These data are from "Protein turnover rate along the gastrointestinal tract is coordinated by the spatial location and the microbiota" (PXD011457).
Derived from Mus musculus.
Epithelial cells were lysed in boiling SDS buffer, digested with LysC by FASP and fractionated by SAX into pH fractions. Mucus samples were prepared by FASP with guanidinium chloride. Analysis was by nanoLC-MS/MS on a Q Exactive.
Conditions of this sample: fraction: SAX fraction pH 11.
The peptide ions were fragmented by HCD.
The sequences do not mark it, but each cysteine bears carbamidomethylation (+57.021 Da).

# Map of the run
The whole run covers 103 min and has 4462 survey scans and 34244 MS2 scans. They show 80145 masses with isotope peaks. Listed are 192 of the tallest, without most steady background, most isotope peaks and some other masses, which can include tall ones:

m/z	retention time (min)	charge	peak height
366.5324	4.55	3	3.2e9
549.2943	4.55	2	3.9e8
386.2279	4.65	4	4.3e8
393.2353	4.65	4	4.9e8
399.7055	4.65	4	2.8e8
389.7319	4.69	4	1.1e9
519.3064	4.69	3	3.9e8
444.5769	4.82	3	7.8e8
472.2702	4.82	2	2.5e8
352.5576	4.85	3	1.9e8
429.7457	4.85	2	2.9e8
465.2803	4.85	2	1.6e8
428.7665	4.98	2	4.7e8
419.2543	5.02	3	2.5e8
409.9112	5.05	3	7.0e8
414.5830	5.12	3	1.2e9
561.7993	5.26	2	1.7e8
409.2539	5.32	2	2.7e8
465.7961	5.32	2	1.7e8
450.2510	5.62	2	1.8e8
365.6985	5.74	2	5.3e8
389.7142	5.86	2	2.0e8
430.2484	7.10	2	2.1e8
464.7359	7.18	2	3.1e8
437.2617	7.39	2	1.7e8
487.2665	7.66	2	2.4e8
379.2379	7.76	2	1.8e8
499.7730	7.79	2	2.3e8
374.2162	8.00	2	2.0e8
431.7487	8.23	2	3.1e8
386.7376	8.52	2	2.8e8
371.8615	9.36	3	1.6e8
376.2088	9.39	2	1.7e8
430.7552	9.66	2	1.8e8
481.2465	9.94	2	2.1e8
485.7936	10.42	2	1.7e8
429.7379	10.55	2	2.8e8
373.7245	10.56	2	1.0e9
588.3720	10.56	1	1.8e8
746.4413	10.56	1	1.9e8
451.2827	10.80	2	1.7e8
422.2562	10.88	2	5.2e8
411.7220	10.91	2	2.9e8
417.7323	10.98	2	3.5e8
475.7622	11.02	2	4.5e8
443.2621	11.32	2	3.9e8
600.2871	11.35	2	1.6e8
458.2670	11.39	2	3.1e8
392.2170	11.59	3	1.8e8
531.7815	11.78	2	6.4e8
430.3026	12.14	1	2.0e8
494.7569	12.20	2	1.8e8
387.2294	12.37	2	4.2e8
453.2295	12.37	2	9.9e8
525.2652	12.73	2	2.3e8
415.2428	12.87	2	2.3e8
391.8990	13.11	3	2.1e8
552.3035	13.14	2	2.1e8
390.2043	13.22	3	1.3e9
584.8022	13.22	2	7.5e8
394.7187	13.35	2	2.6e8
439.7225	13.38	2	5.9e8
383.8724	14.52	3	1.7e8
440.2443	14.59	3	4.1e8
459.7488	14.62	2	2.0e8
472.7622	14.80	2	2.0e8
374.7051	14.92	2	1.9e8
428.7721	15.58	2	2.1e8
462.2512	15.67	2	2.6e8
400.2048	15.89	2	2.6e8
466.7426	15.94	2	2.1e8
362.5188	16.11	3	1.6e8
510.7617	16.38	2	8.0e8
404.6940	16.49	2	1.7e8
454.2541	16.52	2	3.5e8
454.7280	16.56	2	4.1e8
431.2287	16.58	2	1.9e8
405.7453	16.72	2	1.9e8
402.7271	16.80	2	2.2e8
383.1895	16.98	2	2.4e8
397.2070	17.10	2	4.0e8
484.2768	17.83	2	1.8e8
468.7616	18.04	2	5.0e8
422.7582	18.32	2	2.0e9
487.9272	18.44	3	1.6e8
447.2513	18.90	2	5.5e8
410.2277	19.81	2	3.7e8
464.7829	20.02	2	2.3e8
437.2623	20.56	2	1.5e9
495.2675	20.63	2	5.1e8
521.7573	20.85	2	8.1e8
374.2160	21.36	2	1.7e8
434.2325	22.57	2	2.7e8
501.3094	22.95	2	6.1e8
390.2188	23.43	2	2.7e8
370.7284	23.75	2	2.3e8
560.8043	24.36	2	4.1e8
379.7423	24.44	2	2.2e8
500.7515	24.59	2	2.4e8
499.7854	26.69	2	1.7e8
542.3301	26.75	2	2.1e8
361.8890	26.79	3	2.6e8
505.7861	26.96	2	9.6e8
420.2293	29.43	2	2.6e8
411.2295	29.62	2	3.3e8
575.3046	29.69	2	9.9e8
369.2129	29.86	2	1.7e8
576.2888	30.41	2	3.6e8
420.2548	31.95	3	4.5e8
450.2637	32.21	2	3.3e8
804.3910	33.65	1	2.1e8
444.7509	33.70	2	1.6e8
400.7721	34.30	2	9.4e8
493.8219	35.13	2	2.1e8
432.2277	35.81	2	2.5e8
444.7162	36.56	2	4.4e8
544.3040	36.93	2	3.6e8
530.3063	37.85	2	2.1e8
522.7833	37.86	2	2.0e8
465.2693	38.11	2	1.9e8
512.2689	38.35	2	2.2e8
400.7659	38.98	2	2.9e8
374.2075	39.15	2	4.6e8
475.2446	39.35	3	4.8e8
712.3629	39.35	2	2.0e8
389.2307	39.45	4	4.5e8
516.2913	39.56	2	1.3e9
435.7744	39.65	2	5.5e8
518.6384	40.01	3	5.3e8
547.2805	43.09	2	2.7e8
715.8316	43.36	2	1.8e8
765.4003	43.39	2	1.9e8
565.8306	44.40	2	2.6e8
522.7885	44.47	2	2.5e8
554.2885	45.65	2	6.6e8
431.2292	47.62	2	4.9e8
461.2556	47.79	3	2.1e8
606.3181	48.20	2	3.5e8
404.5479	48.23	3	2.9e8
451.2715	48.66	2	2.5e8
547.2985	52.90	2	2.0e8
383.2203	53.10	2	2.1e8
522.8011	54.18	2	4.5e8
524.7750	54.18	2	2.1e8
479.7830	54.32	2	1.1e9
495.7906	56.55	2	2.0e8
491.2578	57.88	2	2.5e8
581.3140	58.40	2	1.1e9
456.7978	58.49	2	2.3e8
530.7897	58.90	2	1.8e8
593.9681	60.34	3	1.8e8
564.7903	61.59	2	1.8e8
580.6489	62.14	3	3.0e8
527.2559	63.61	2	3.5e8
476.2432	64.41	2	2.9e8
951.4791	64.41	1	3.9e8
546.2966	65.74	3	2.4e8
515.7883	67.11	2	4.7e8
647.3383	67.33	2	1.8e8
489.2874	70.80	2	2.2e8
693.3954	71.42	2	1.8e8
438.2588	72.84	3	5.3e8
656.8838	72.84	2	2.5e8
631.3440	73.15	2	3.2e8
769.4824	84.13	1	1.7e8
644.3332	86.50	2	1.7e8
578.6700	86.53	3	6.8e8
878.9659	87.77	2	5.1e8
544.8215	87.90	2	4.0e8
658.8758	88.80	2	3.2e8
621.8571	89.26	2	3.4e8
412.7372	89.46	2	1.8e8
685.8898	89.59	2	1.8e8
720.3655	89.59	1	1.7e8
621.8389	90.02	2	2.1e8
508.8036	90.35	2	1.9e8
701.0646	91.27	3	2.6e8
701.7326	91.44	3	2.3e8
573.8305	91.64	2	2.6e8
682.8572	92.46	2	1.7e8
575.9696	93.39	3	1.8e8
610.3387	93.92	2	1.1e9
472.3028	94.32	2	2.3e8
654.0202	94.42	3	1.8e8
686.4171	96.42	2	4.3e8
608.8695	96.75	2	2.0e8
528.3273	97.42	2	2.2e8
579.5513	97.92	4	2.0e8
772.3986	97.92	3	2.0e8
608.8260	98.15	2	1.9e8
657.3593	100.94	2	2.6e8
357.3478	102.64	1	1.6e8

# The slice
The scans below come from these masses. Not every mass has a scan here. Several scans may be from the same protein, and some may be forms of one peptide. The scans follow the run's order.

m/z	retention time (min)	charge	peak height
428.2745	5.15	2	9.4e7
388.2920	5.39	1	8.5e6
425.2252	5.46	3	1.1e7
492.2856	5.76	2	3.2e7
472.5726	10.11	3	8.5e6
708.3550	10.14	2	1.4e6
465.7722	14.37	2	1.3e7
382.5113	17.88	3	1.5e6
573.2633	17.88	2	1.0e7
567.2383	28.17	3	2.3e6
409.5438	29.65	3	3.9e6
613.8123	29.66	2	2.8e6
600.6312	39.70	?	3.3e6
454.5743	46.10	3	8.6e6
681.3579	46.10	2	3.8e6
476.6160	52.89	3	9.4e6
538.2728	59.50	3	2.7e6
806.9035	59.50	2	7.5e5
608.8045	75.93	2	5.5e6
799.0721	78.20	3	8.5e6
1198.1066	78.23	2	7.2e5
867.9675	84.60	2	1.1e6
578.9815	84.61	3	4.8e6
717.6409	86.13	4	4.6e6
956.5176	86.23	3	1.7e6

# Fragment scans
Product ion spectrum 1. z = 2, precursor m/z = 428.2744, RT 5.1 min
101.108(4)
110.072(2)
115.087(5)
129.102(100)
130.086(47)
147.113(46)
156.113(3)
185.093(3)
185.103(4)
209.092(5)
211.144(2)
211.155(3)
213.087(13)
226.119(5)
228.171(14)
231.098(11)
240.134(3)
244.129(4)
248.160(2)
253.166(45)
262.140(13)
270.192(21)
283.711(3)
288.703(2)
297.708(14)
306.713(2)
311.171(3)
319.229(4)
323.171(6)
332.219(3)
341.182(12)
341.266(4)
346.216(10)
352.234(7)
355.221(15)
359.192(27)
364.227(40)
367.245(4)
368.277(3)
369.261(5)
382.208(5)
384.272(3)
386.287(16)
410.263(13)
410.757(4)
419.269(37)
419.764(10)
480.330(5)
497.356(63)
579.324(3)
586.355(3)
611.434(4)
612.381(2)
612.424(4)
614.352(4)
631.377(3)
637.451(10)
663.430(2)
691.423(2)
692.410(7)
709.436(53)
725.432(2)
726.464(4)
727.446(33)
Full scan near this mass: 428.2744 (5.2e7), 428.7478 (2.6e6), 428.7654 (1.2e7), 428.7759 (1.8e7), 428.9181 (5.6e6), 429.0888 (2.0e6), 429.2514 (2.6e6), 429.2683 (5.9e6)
Marked peaks:
147.113	y1+
262.140	y2+
359.192	y3+
586.355	y5+
270.192	b2+
369.261	b3+
497.356	b4+
297.708	b5++
709.436	b6+
355.221	b6++
129.102	y1-H2O+
130.086	y1-NH3+
244.129	y2-H2O+
341.182	y3-H2O+
725.432	y6-NH3+
253.166	b2-NH3+
352.234	b3-NH3+
480.330	b4-NH3+
288.703	b5-H2O++
691.423	b6-H2O+
692.410	b6-NH3+
346.216	b6-H2O++
341.266	a3+
419.269	p-H2O++
419.764	p-NH3++
185.093	int. PD-CO
213.087	int. PD
228.171	int. VK
384.272	int. RVK
101.108	imm(K)
Peptide call: IRVKPDK
Est. probability: 90%
Protein: Electron transfer flavoprotein subunit beta (Etfb, Q9DCW4)

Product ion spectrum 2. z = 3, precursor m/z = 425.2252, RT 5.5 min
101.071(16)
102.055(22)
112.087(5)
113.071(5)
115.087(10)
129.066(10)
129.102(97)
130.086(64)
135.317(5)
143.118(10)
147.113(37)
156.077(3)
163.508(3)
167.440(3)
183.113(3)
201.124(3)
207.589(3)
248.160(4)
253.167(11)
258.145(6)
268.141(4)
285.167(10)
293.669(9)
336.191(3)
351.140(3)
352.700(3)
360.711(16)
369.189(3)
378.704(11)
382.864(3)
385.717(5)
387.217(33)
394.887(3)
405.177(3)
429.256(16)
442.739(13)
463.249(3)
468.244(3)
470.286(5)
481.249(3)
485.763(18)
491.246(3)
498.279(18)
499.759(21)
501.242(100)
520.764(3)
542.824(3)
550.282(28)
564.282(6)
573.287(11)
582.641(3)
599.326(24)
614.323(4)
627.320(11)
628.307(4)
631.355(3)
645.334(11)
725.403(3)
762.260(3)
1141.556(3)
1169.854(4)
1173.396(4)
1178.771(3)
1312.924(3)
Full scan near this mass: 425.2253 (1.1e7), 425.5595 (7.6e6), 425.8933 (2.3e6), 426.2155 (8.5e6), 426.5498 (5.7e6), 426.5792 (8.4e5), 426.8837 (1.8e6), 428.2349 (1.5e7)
Marked peaks:
147.113	y1+
387.217	y6++
129.066	b2+
285.167	b3+
501.242	b5+
614.323	b6+
385.717	b7++
442.739	b8++
499.759	b9++
564.282	b10++
129.102	y1-H2O+
130.086	y1-NH3+
258.145	y2-H2O+
378.704	y6-NH3++
268.141	b3-NH3+
369.189	b4-NH3+
491.246	b9-NH3++
101.071	a2+
498.279	int. LRNN
102.055	imm(E)
112.087	imm(R-NH3)
Peptide call: GARTDLRNNEK
Est. probability: 99%
Protein: Osteoclast-stimulating factor 1 (Ostf1, Q62422)

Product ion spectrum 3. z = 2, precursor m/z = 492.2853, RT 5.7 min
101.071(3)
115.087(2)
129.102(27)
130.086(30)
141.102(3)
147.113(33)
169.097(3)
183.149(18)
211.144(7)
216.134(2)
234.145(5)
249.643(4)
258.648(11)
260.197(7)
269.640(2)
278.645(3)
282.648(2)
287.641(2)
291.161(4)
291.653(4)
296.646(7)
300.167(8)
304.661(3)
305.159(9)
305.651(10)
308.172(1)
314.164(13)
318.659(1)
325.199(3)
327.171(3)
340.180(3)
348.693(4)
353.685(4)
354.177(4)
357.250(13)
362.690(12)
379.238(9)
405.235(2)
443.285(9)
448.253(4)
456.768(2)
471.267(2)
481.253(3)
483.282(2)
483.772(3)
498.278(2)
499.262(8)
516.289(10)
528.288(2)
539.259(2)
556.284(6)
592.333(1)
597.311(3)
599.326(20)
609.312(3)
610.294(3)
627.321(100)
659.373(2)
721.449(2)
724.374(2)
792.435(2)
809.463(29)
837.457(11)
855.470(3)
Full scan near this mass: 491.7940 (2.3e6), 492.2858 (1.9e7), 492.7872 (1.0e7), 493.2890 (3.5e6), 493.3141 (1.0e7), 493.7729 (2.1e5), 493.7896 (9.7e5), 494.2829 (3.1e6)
Marked peaks:
147.113	y1+
260.197	y2+
357.250	y3+
659.373	y6+
456.768	y8++
169.097	b2+
325.199	b3+
499.262	b5+
627.321	b6+
314.164	b6++
724.374	b7+
362.690	b7++
837.457	b8+
129.102	y1-H2O+
130.086	y1-NH3+
448.253	y8-NH3++
308.172	b3-NH3+
481.253	b5-H2O+
609.312	b6-H2O+
610.294	b6-NH3+
305.159	b6-H2O++
305.651	b6-NH3++
353.685	b7-H2O++
354.177	b7-NH3++
141.102	a2+
471.267	a5+
599.326	a6+
809.463	a8+
483.282	p-H2O++
483.772	p-NH3++
183.149	int. PL-CO
211.144	int. PL
556.284	int. PRSSQ
101.071	imm(Q)
Peptide call: APRSSQPLK
Est. probability: 99%
Protein: 3-mercaptopyruvate sulfurtransferase (Mpst, Q99J99)

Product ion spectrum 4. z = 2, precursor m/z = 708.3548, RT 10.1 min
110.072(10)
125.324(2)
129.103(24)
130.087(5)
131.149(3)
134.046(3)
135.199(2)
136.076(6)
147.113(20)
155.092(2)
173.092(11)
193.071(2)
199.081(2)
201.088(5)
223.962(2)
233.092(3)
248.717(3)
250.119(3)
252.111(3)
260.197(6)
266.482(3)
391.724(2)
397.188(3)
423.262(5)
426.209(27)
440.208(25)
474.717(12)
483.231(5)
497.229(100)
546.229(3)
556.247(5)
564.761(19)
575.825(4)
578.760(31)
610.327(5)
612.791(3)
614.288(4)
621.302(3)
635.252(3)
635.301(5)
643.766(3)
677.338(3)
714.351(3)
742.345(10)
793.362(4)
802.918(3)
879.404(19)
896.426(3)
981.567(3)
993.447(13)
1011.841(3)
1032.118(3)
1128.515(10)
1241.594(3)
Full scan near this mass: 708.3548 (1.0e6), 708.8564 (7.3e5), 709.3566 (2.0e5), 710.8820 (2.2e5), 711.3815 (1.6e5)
Marked peaks:
147.113	y1+
260.197	y2+
423.262	y3+
201.088	b2+
614.288	b5+
742.345	b6+
879.404	b7+
440.208	b7++
993.447	b8+
497.229	b8++
578.760	b9++
635.301	b10++
129.103	y1-H2O+
130.087	y1-NH3+
173.092	a2+
714.351	a6+
252.111	int. HN
110.072	imm(H)
136.076	imm(Y)
Peptide call: AEQERQHNYLK
Est. probability: 99%
Protein: Pre-mRNA-processing-splicing factor 8 (Prpf8, Q99PV0)

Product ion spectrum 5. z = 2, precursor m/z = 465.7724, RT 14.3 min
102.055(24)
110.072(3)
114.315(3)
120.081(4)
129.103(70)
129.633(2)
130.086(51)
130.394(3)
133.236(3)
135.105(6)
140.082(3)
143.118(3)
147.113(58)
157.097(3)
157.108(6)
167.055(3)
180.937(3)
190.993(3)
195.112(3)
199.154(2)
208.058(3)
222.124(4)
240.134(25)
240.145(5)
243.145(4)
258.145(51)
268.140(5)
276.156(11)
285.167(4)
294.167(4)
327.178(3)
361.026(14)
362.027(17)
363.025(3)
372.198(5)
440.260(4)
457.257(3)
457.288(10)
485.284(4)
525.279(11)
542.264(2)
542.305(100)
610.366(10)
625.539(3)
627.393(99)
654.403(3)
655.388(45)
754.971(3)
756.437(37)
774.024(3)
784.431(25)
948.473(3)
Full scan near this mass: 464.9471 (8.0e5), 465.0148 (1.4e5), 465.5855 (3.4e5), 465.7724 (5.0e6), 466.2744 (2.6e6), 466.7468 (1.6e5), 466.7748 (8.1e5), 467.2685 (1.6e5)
Marked peaks:
147.113	y1+
276.156	y2+
285.167	b2+
372.198	b3+
485.284	b4+
243.145	b4++
542.305	b5+
655.388	b6+
784.431	b7+
129.103	y1-H2O+
130.086	y1-NH3+
258.145	y2-H2O+
268.140	b2-NH3+
525.279	b5-NH3+
457.288	a4+
627.393	a6+
756.437	a7+
457.257	p-NH3++
102.055	imm(E)
Peptide call: RQSLGIEK
Est. probability: 99%
Protein: Large ribosomal subunit protein mL44 (Mrpl44, Q9CY73)

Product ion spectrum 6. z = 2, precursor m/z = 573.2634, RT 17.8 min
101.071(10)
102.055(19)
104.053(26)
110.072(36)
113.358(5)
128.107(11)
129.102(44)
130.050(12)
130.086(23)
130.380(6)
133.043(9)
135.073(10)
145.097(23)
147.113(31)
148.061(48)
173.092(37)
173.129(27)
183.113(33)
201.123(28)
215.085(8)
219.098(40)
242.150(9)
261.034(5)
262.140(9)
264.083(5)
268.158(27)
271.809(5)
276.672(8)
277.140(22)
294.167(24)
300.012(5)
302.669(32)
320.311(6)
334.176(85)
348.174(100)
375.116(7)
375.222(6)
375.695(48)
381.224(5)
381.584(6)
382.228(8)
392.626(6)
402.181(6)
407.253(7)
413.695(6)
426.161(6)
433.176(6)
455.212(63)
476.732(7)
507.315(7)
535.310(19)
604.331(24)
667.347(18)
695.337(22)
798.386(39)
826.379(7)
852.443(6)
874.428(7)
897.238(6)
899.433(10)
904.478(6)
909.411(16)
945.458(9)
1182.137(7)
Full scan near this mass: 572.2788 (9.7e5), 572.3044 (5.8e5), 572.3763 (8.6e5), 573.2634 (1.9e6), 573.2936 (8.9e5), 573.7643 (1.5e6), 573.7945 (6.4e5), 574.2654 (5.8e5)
Marked peaks:
148.061	y1+
219.098	y2+
294.167	b2+
407.253	b3+
535.310	b4+
268.158	b4++
695.337	b5+
348.174	b5++
826.379	b6+
413.695	b6++
130.050	y1-H2O+
433.176	y4-H2O+
277.140	b2-NH3+
909.411	b7-H2O+
455.212	b7-H2O++
507.315	a4+
667.347	a5+
798.386	a6+
402.181	int. LQC
101.071	imm(Q)
102.055	imm(E)
104.053	imm(M)
110.072	imm(H)
133.043	imm(C(cam))
Peptide call: HRLQCMTAE
Est. probability: 99%
Protein: Beta-1,4 N-acetylgalactosaminyltransferase 1 (B4galnt1, Q09200)

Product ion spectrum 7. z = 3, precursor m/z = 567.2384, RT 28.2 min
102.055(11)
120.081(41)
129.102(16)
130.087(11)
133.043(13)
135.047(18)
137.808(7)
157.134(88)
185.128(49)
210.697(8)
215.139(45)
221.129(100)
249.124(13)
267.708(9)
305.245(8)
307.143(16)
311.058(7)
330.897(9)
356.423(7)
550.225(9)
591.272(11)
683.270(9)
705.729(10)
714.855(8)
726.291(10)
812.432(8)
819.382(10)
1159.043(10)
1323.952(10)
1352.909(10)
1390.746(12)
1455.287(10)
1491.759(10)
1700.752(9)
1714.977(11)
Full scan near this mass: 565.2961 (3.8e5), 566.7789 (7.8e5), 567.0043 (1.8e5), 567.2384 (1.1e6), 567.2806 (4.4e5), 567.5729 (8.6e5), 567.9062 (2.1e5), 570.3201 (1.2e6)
Marked peaks:
307.143	y2+
726.291	y11++
249.124	b2+
129.102	y1-H2O+
130.087	y1-NH3+
221.129	a2+
102.055	imm(E)
120.081	imm(F)
133.043	imm(C(cam))
Peptide call: TFEISCCSDRHCK
Est. probability: 60%
Protein: Sialate O-acetylesterase (Siae, P70665), if the peptide is right

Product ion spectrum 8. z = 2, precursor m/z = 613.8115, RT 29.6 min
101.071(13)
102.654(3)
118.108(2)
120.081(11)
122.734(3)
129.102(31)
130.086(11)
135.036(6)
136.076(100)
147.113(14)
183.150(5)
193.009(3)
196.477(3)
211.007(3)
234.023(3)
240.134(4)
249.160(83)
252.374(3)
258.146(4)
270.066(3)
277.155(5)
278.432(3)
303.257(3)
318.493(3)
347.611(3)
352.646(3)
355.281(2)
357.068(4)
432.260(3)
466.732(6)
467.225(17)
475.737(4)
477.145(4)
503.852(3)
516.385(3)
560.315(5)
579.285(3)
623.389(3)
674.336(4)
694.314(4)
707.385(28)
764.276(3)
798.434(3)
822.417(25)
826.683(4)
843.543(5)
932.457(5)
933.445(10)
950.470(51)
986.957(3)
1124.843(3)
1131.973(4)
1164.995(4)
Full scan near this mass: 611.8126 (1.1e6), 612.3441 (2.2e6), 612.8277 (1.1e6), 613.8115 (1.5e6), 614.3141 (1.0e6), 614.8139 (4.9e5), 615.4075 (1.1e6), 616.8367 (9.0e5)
Marked peaks:
147.113	y1+
432.260	y3+
560.315	y4+
707.385	y5+
822.417	y6+
950.470	y7+
475.737	y7++
277.155	b2+
129.102	y1-H2O+
130.086	y1-NH3+
258.146	y2-H2O+
932.457	y7-H2O+
466.732	y7-H2O++
249.160	a2+
101.071	imm(Q)
120.081	imm(F)
136.076	imm(Y)
Peptide call: YIQDFQREK
Est. probability: 99%
Protein: Nucleolar transcription factor 1 (Ubtf, P25976)

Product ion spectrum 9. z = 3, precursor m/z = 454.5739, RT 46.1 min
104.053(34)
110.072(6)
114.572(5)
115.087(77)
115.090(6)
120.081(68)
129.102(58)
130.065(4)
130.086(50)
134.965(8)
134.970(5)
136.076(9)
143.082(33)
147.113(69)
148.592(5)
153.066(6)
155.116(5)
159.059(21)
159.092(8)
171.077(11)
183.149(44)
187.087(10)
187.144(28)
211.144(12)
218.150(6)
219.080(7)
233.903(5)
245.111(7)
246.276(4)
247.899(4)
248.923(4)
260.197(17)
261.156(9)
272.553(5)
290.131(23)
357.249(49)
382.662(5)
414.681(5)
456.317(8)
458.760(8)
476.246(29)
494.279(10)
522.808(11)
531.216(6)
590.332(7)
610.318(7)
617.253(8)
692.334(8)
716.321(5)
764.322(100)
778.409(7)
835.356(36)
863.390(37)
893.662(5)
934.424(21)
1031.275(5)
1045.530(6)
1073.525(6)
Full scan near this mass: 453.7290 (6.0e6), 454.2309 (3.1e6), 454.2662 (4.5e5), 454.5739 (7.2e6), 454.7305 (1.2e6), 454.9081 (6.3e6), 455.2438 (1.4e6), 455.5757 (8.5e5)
Marked peaks:
147.113	y1+
260.197	y2+
357.249	y3+
456.317	y4+
610.318	y10++
143.082	b2+
129.102	y1-H2O+
130.086	y1-NH3+
115.087	a2+
120.081	imm(F)
Peptide call: AAFERESDVPLK
Est. probability: 90%
Protein: Myeloid-derived growth factor (Mydgf, Q9CPT4)

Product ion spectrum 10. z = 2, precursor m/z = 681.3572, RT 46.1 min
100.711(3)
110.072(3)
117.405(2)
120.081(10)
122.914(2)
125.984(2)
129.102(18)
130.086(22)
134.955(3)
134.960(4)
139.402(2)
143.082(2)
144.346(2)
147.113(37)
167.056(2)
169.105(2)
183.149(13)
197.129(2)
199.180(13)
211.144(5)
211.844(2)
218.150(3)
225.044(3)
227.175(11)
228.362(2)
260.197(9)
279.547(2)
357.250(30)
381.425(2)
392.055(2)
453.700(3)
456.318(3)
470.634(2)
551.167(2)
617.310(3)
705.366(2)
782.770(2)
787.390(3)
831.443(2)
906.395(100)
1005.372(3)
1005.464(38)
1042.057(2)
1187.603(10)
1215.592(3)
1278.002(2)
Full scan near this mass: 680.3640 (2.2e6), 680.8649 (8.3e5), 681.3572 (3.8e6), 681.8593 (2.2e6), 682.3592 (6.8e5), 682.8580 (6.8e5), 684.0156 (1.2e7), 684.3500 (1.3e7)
The same neutral mass as scan 9, in a different charge state and at about the same time. Recurring here: that scan's b2+, y1+, y2+, y3+ and y4+.
Marked peaks:
147.113	y1+
260.197	y2+
357.250	y3+
456.318	y4+
143.082	b2+
906.395	b8+
453.700	b8++
1005.464	b9+
1215.592	b11+
129.102	y1-H2O+
130.086	y1-NH3+
1187.603	a11+
183.149	int. PL-CO
197.129	int. VP
211.144	int. PL
120.081	imm(F)
Peptide call: AAFERESDVPLK
Est. probability: 90%
Protein: Myeloid-derived growth factor (Mydgf, Q9CPT4)

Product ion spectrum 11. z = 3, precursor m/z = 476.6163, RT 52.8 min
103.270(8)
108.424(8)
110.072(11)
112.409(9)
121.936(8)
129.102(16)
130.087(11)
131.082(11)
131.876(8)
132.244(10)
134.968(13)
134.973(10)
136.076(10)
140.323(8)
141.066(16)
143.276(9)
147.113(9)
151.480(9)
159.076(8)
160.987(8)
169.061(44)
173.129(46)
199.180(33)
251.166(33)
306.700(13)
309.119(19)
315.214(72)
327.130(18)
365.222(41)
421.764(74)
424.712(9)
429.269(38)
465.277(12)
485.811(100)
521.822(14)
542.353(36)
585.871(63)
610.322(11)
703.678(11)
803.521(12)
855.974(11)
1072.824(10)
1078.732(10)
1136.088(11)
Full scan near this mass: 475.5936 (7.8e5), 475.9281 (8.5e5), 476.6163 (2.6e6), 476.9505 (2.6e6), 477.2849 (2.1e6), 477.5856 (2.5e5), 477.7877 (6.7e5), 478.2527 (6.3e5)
Marked peaks:
147.113	y1+
315.214	y5++
429.269	y7++
485.811	y8++
542.353	y9++
585.871	y10++
129.102	y1-H2O+
130.087	y1-NH3+
306.700	y5-NH3++
169.061	b2-H2O+
327.130	b4-H2O+
159.076	a2+
Peptide call: EGASILLDGRRIK
Est. probability: 99%
Protein: Methylmalonate-semialdehyde/malonate-semialdehyde dehydrogenase [acylating], mitochondrial (Aldh6a1, Q9EQ20)

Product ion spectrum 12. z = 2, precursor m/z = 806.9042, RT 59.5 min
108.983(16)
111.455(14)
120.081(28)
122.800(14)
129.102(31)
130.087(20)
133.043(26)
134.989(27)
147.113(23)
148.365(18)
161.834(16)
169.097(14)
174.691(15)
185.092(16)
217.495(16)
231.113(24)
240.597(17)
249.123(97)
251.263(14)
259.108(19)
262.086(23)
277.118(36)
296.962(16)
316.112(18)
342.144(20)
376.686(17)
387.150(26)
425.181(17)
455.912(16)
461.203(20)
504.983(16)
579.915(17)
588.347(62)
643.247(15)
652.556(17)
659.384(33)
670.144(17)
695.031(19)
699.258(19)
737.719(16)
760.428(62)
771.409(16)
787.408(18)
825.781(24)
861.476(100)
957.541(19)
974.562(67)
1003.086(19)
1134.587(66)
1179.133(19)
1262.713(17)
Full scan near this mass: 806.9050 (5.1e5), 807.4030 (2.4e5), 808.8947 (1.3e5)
Marked peaks:
147.113	y1+
588.347	y5+
659.384	y6+
760.428	y7+
861.476	y8+
974.562	y9+
1134.587	y10+
277.118	b2+
129.102	y1-H2O+
130.087	y1-NH3+
957.541	y9-NH3+
259.108	b2-H2O+
461.203	b4-H2O+
249.123	a2+
262.086	int. TC
120.081	imm(F)
133.043	imm(C(cam))
Peptide call: EFTTCLTTAGVREK
Est. probability: 99%
Protein: Protein FAM114A2 (Fam114a2, Q8VE88)

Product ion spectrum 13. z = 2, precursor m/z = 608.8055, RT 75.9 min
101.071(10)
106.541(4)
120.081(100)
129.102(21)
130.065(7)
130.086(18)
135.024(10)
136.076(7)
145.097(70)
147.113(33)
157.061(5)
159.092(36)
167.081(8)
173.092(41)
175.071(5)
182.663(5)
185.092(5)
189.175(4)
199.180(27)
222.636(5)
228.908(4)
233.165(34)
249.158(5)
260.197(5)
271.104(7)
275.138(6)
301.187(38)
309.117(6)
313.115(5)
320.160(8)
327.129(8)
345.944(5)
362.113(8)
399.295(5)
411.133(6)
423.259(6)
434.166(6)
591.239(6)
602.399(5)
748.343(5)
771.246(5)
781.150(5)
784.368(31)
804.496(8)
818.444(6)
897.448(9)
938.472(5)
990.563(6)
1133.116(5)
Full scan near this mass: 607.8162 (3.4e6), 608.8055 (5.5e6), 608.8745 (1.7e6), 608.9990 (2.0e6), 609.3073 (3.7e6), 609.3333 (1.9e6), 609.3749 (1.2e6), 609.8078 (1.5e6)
Marked peaks:
147.113	y1+
260.197	y2+
423.259	y3+
784.368	y6+
897.448	y7+
173.092	b2+
320.160	b3+
129.102	y1-H2O+
130.086	y1-NH3+
145.097	a2+
362.113	int. NSC
411.133	int. SCY
120.081	imm(F)
136.076	imm(Y)
Peptide call: TAFINSCYIK
Est. probability: 99%
Protein: Large ribosomal subunit protein mL44 (Mrpl44, Q9CY73)

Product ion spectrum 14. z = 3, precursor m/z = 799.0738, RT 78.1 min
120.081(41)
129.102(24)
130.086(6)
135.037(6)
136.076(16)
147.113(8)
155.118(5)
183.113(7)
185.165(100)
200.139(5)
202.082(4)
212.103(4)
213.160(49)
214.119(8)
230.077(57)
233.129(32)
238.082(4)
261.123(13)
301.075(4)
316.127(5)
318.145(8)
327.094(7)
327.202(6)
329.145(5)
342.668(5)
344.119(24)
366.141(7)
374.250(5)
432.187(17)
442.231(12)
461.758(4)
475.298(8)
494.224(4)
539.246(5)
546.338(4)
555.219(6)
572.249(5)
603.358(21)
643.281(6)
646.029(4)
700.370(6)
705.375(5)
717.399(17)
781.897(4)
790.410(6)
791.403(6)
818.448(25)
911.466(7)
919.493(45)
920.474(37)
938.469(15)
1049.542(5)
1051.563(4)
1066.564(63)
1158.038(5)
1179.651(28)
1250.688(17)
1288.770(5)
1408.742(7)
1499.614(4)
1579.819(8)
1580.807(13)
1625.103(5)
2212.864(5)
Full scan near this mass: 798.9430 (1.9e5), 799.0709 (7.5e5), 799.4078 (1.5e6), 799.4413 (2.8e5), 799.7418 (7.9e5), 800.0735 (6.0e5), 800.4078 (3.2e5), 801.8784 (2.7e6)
Marked peaks:
147.113	y1+
374.250	y3+
475.298	y4+
546.338	y5+
603.358	y6+
717.399	y7+
818.448	y8+
919.493	y9+
1066.564	y10+
1179.651	y11+
1250.688	y12+
1408.742	y14+
1579.819	y16+
790.410	y16++
920.474	y18++
213.160	b2+
327.202	b3+
442.231	b4+
129.102	y1-H2O+
130.086	y1-NH3+
700.370	y7-NH3+
1049.542	y10-NH3+
781.897	y16-NH3++
911.466	y18-H2O++
539.246	b5-NH3+
185.165	a2+
202.082	int. ND-CO
212.103	int. NP
214.119	int. VN
230.077	int. ND
233.129	int. PY-CO
261.123	int. PY
318.145	int. PYG
329.145	int. VND
344.119	int. NDN
432.187	int. NPYG
120.081	imm(F)
136.076	imm(Y)
Peptide call: IVNDNPYGNGTAIFTTNGATARK
Est. probability: 99%
Protein: Methylmalonate-semialdehyde/malonate-semialdehyde dehydrogenase [acylating], mitochondrial (Aldh6a1, Q9EQ20)

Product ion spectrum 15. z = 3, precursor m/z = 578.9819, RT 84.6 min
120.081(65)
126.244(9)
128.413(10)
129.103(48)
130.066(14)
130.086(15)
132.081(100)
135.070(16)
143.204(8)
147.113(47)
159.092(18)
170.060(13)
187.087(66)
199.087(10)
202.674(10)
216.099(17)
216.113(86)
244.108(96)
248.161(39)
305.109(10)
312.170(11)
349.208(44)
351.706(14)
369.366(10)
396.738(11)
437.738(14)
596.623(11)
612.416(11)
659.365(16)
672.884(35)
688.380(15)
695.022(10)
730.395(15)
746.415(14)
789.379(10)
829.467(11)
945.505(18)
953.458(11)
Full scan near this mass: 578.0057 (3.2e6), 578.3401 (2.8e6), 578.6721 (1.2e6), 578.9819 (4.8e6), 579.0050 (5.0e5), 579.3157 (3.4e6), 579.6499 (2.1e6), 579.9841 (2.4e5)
Marked peaks:
147.113	y1+
248.161	y2+
349.208	y3+
672.884	y13++
746.415	y14++
244.108	b2+
789.379	b7+
129.103	y1-H2O+
130.086	y1-NH3+
216.113	a2+
216.099	int. SQ
120.081	imm(F)
159.092	imm(W)
Peptide call: GWFAGRNLAVSQVTTK
Est. probability: 90%
Protein: Beta-1,4 N-acetylgalactosaminyltransferase 1 (B4galnt1, Q09200)

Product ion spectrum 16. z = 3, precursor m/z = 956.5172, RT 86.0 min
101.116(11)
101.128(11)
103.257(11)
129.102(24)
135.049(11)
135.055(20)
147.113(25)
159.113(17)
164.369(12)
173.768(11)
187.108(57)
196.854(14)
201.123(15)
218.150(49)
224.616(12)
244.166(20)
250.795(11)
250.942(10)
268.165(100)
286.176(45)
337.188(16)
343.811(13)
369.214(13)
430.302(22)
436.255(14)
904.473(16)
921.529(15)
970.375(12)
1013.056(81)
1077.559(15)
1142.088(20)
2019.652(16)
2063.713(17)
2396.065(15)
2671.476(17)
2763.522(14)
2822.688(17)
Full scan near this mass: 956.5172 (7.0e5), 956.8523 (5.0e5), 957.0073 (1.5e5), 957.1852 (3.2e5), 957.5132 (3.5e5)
Marked peaks:
147.113	y1+
218.150	y2+
159.113	y3++
430.302	y4+
1013.056	y19++
1142.088	y21++
187.108	b2+
286.176	b3+
129.102	y1-H2O+
201.123	y2-NH3+
268.165	b3-H2O+
Peptide call: VSVISVEEPPQRSAGVKVETTEDLVAK
Est. probability: 90%
Protein: Electron transfer flavoprotein subunit beta (Etfb, Q9DCW4)

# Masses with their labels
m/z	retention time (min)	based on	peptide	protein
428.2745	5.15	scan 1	IRVKPDK	Etfb
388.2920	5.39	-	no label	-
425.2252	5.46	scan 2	GARTDLRNNEK	Ostf1
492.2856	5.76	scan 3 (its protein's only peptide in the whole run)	APRSSQPLK	Mpst (rests on one peptide)
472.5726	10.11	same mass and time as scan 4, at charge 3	AEQERQHNYLK	Prpf8
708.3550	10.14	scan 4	AEQERQHNYLK	Prpf8
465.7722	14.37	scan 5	RQSLGIEK	Mrpl44
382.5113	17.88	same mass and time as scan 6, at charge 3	HRLQCMTAE	B4galnt1
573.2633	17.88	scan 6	HRLQCMTAE	B4galnt1
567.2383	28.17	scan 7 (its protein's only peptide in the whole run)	TFEISCCSDRHCK (uncertain)	Siae, if the peptide is right (rests on one peptide)
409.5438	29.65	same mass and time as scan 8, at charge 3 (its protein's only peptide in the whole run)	YIQDFQREK	Ubtf (rests on one peptide)
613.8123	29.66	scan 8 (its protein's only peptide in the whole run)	YIQDFQREK	Ubtf (rests on one peptide)
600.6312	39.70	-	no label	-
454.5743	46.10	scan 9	AAFERESDVPLK	Mydgf
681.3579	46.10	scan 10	AAFERESDVPLK	Mydgf
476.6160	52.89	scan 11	EGASILLDGRRIK	Aldh6a1
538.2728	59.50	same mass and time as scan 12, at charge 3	EFTTCLTTAGVREK	Fam114a2
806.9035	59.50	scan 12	EFTTCLTTAGVREK	Fam114a2
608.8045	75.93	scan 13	TAFINSCYIK	Mrpl44
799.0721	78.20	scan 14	IVNDNPYGNGTAIFTTNGATARK	Aldh6a1
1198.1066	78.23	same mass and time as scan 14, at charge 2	IVNDNPYGNGTAIFTTNGATARK	Aldh6a1
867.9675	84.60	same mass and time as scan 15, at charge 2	GWFAGRNLAVSQVTTK	B4galnt1
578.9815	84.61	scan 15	GWFAGRNLAVSQVTTK	B4galnt1
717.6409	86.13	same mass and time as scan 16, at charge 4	VSVISVEEPPQRSAGVKVETTEDLVAK	Etfb
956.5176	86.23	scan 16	VSVISVEEPPQRSAGVKVETTEDLVAK	Etfb

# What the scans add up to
- Scans 1 and 16: 2 peptides of Electron transfer flavoprotein subunit beta (Etfb, Q9DCW4). These scans cover residues 20-26 and 222-248 of its 255 residues.
- Scans 5 and 13: 2 peptides of Large ribosomal subunit protein mL44 (Mrpl44, Q9CY73). These scans cover residues 90-99 and 105-112 of its 333 residues.
- Scans 6 and 15: 2 peptides of Beta-1,4 N-acetylgalactosaminyltransferase 1 (B4galnt1, Q09200). These scans cover residues 335-350 and 525-533 of its 533 residues.
- Scans 11 and 14: 2 peptides of Methylmalonate-semialdehyde/malonate-semialdehyde dehydrogenase [acylating], mitochondrial (Aldh6a1, Q9EQ20). These scans cover residues 377-389 and 437-459 of its 535 residues.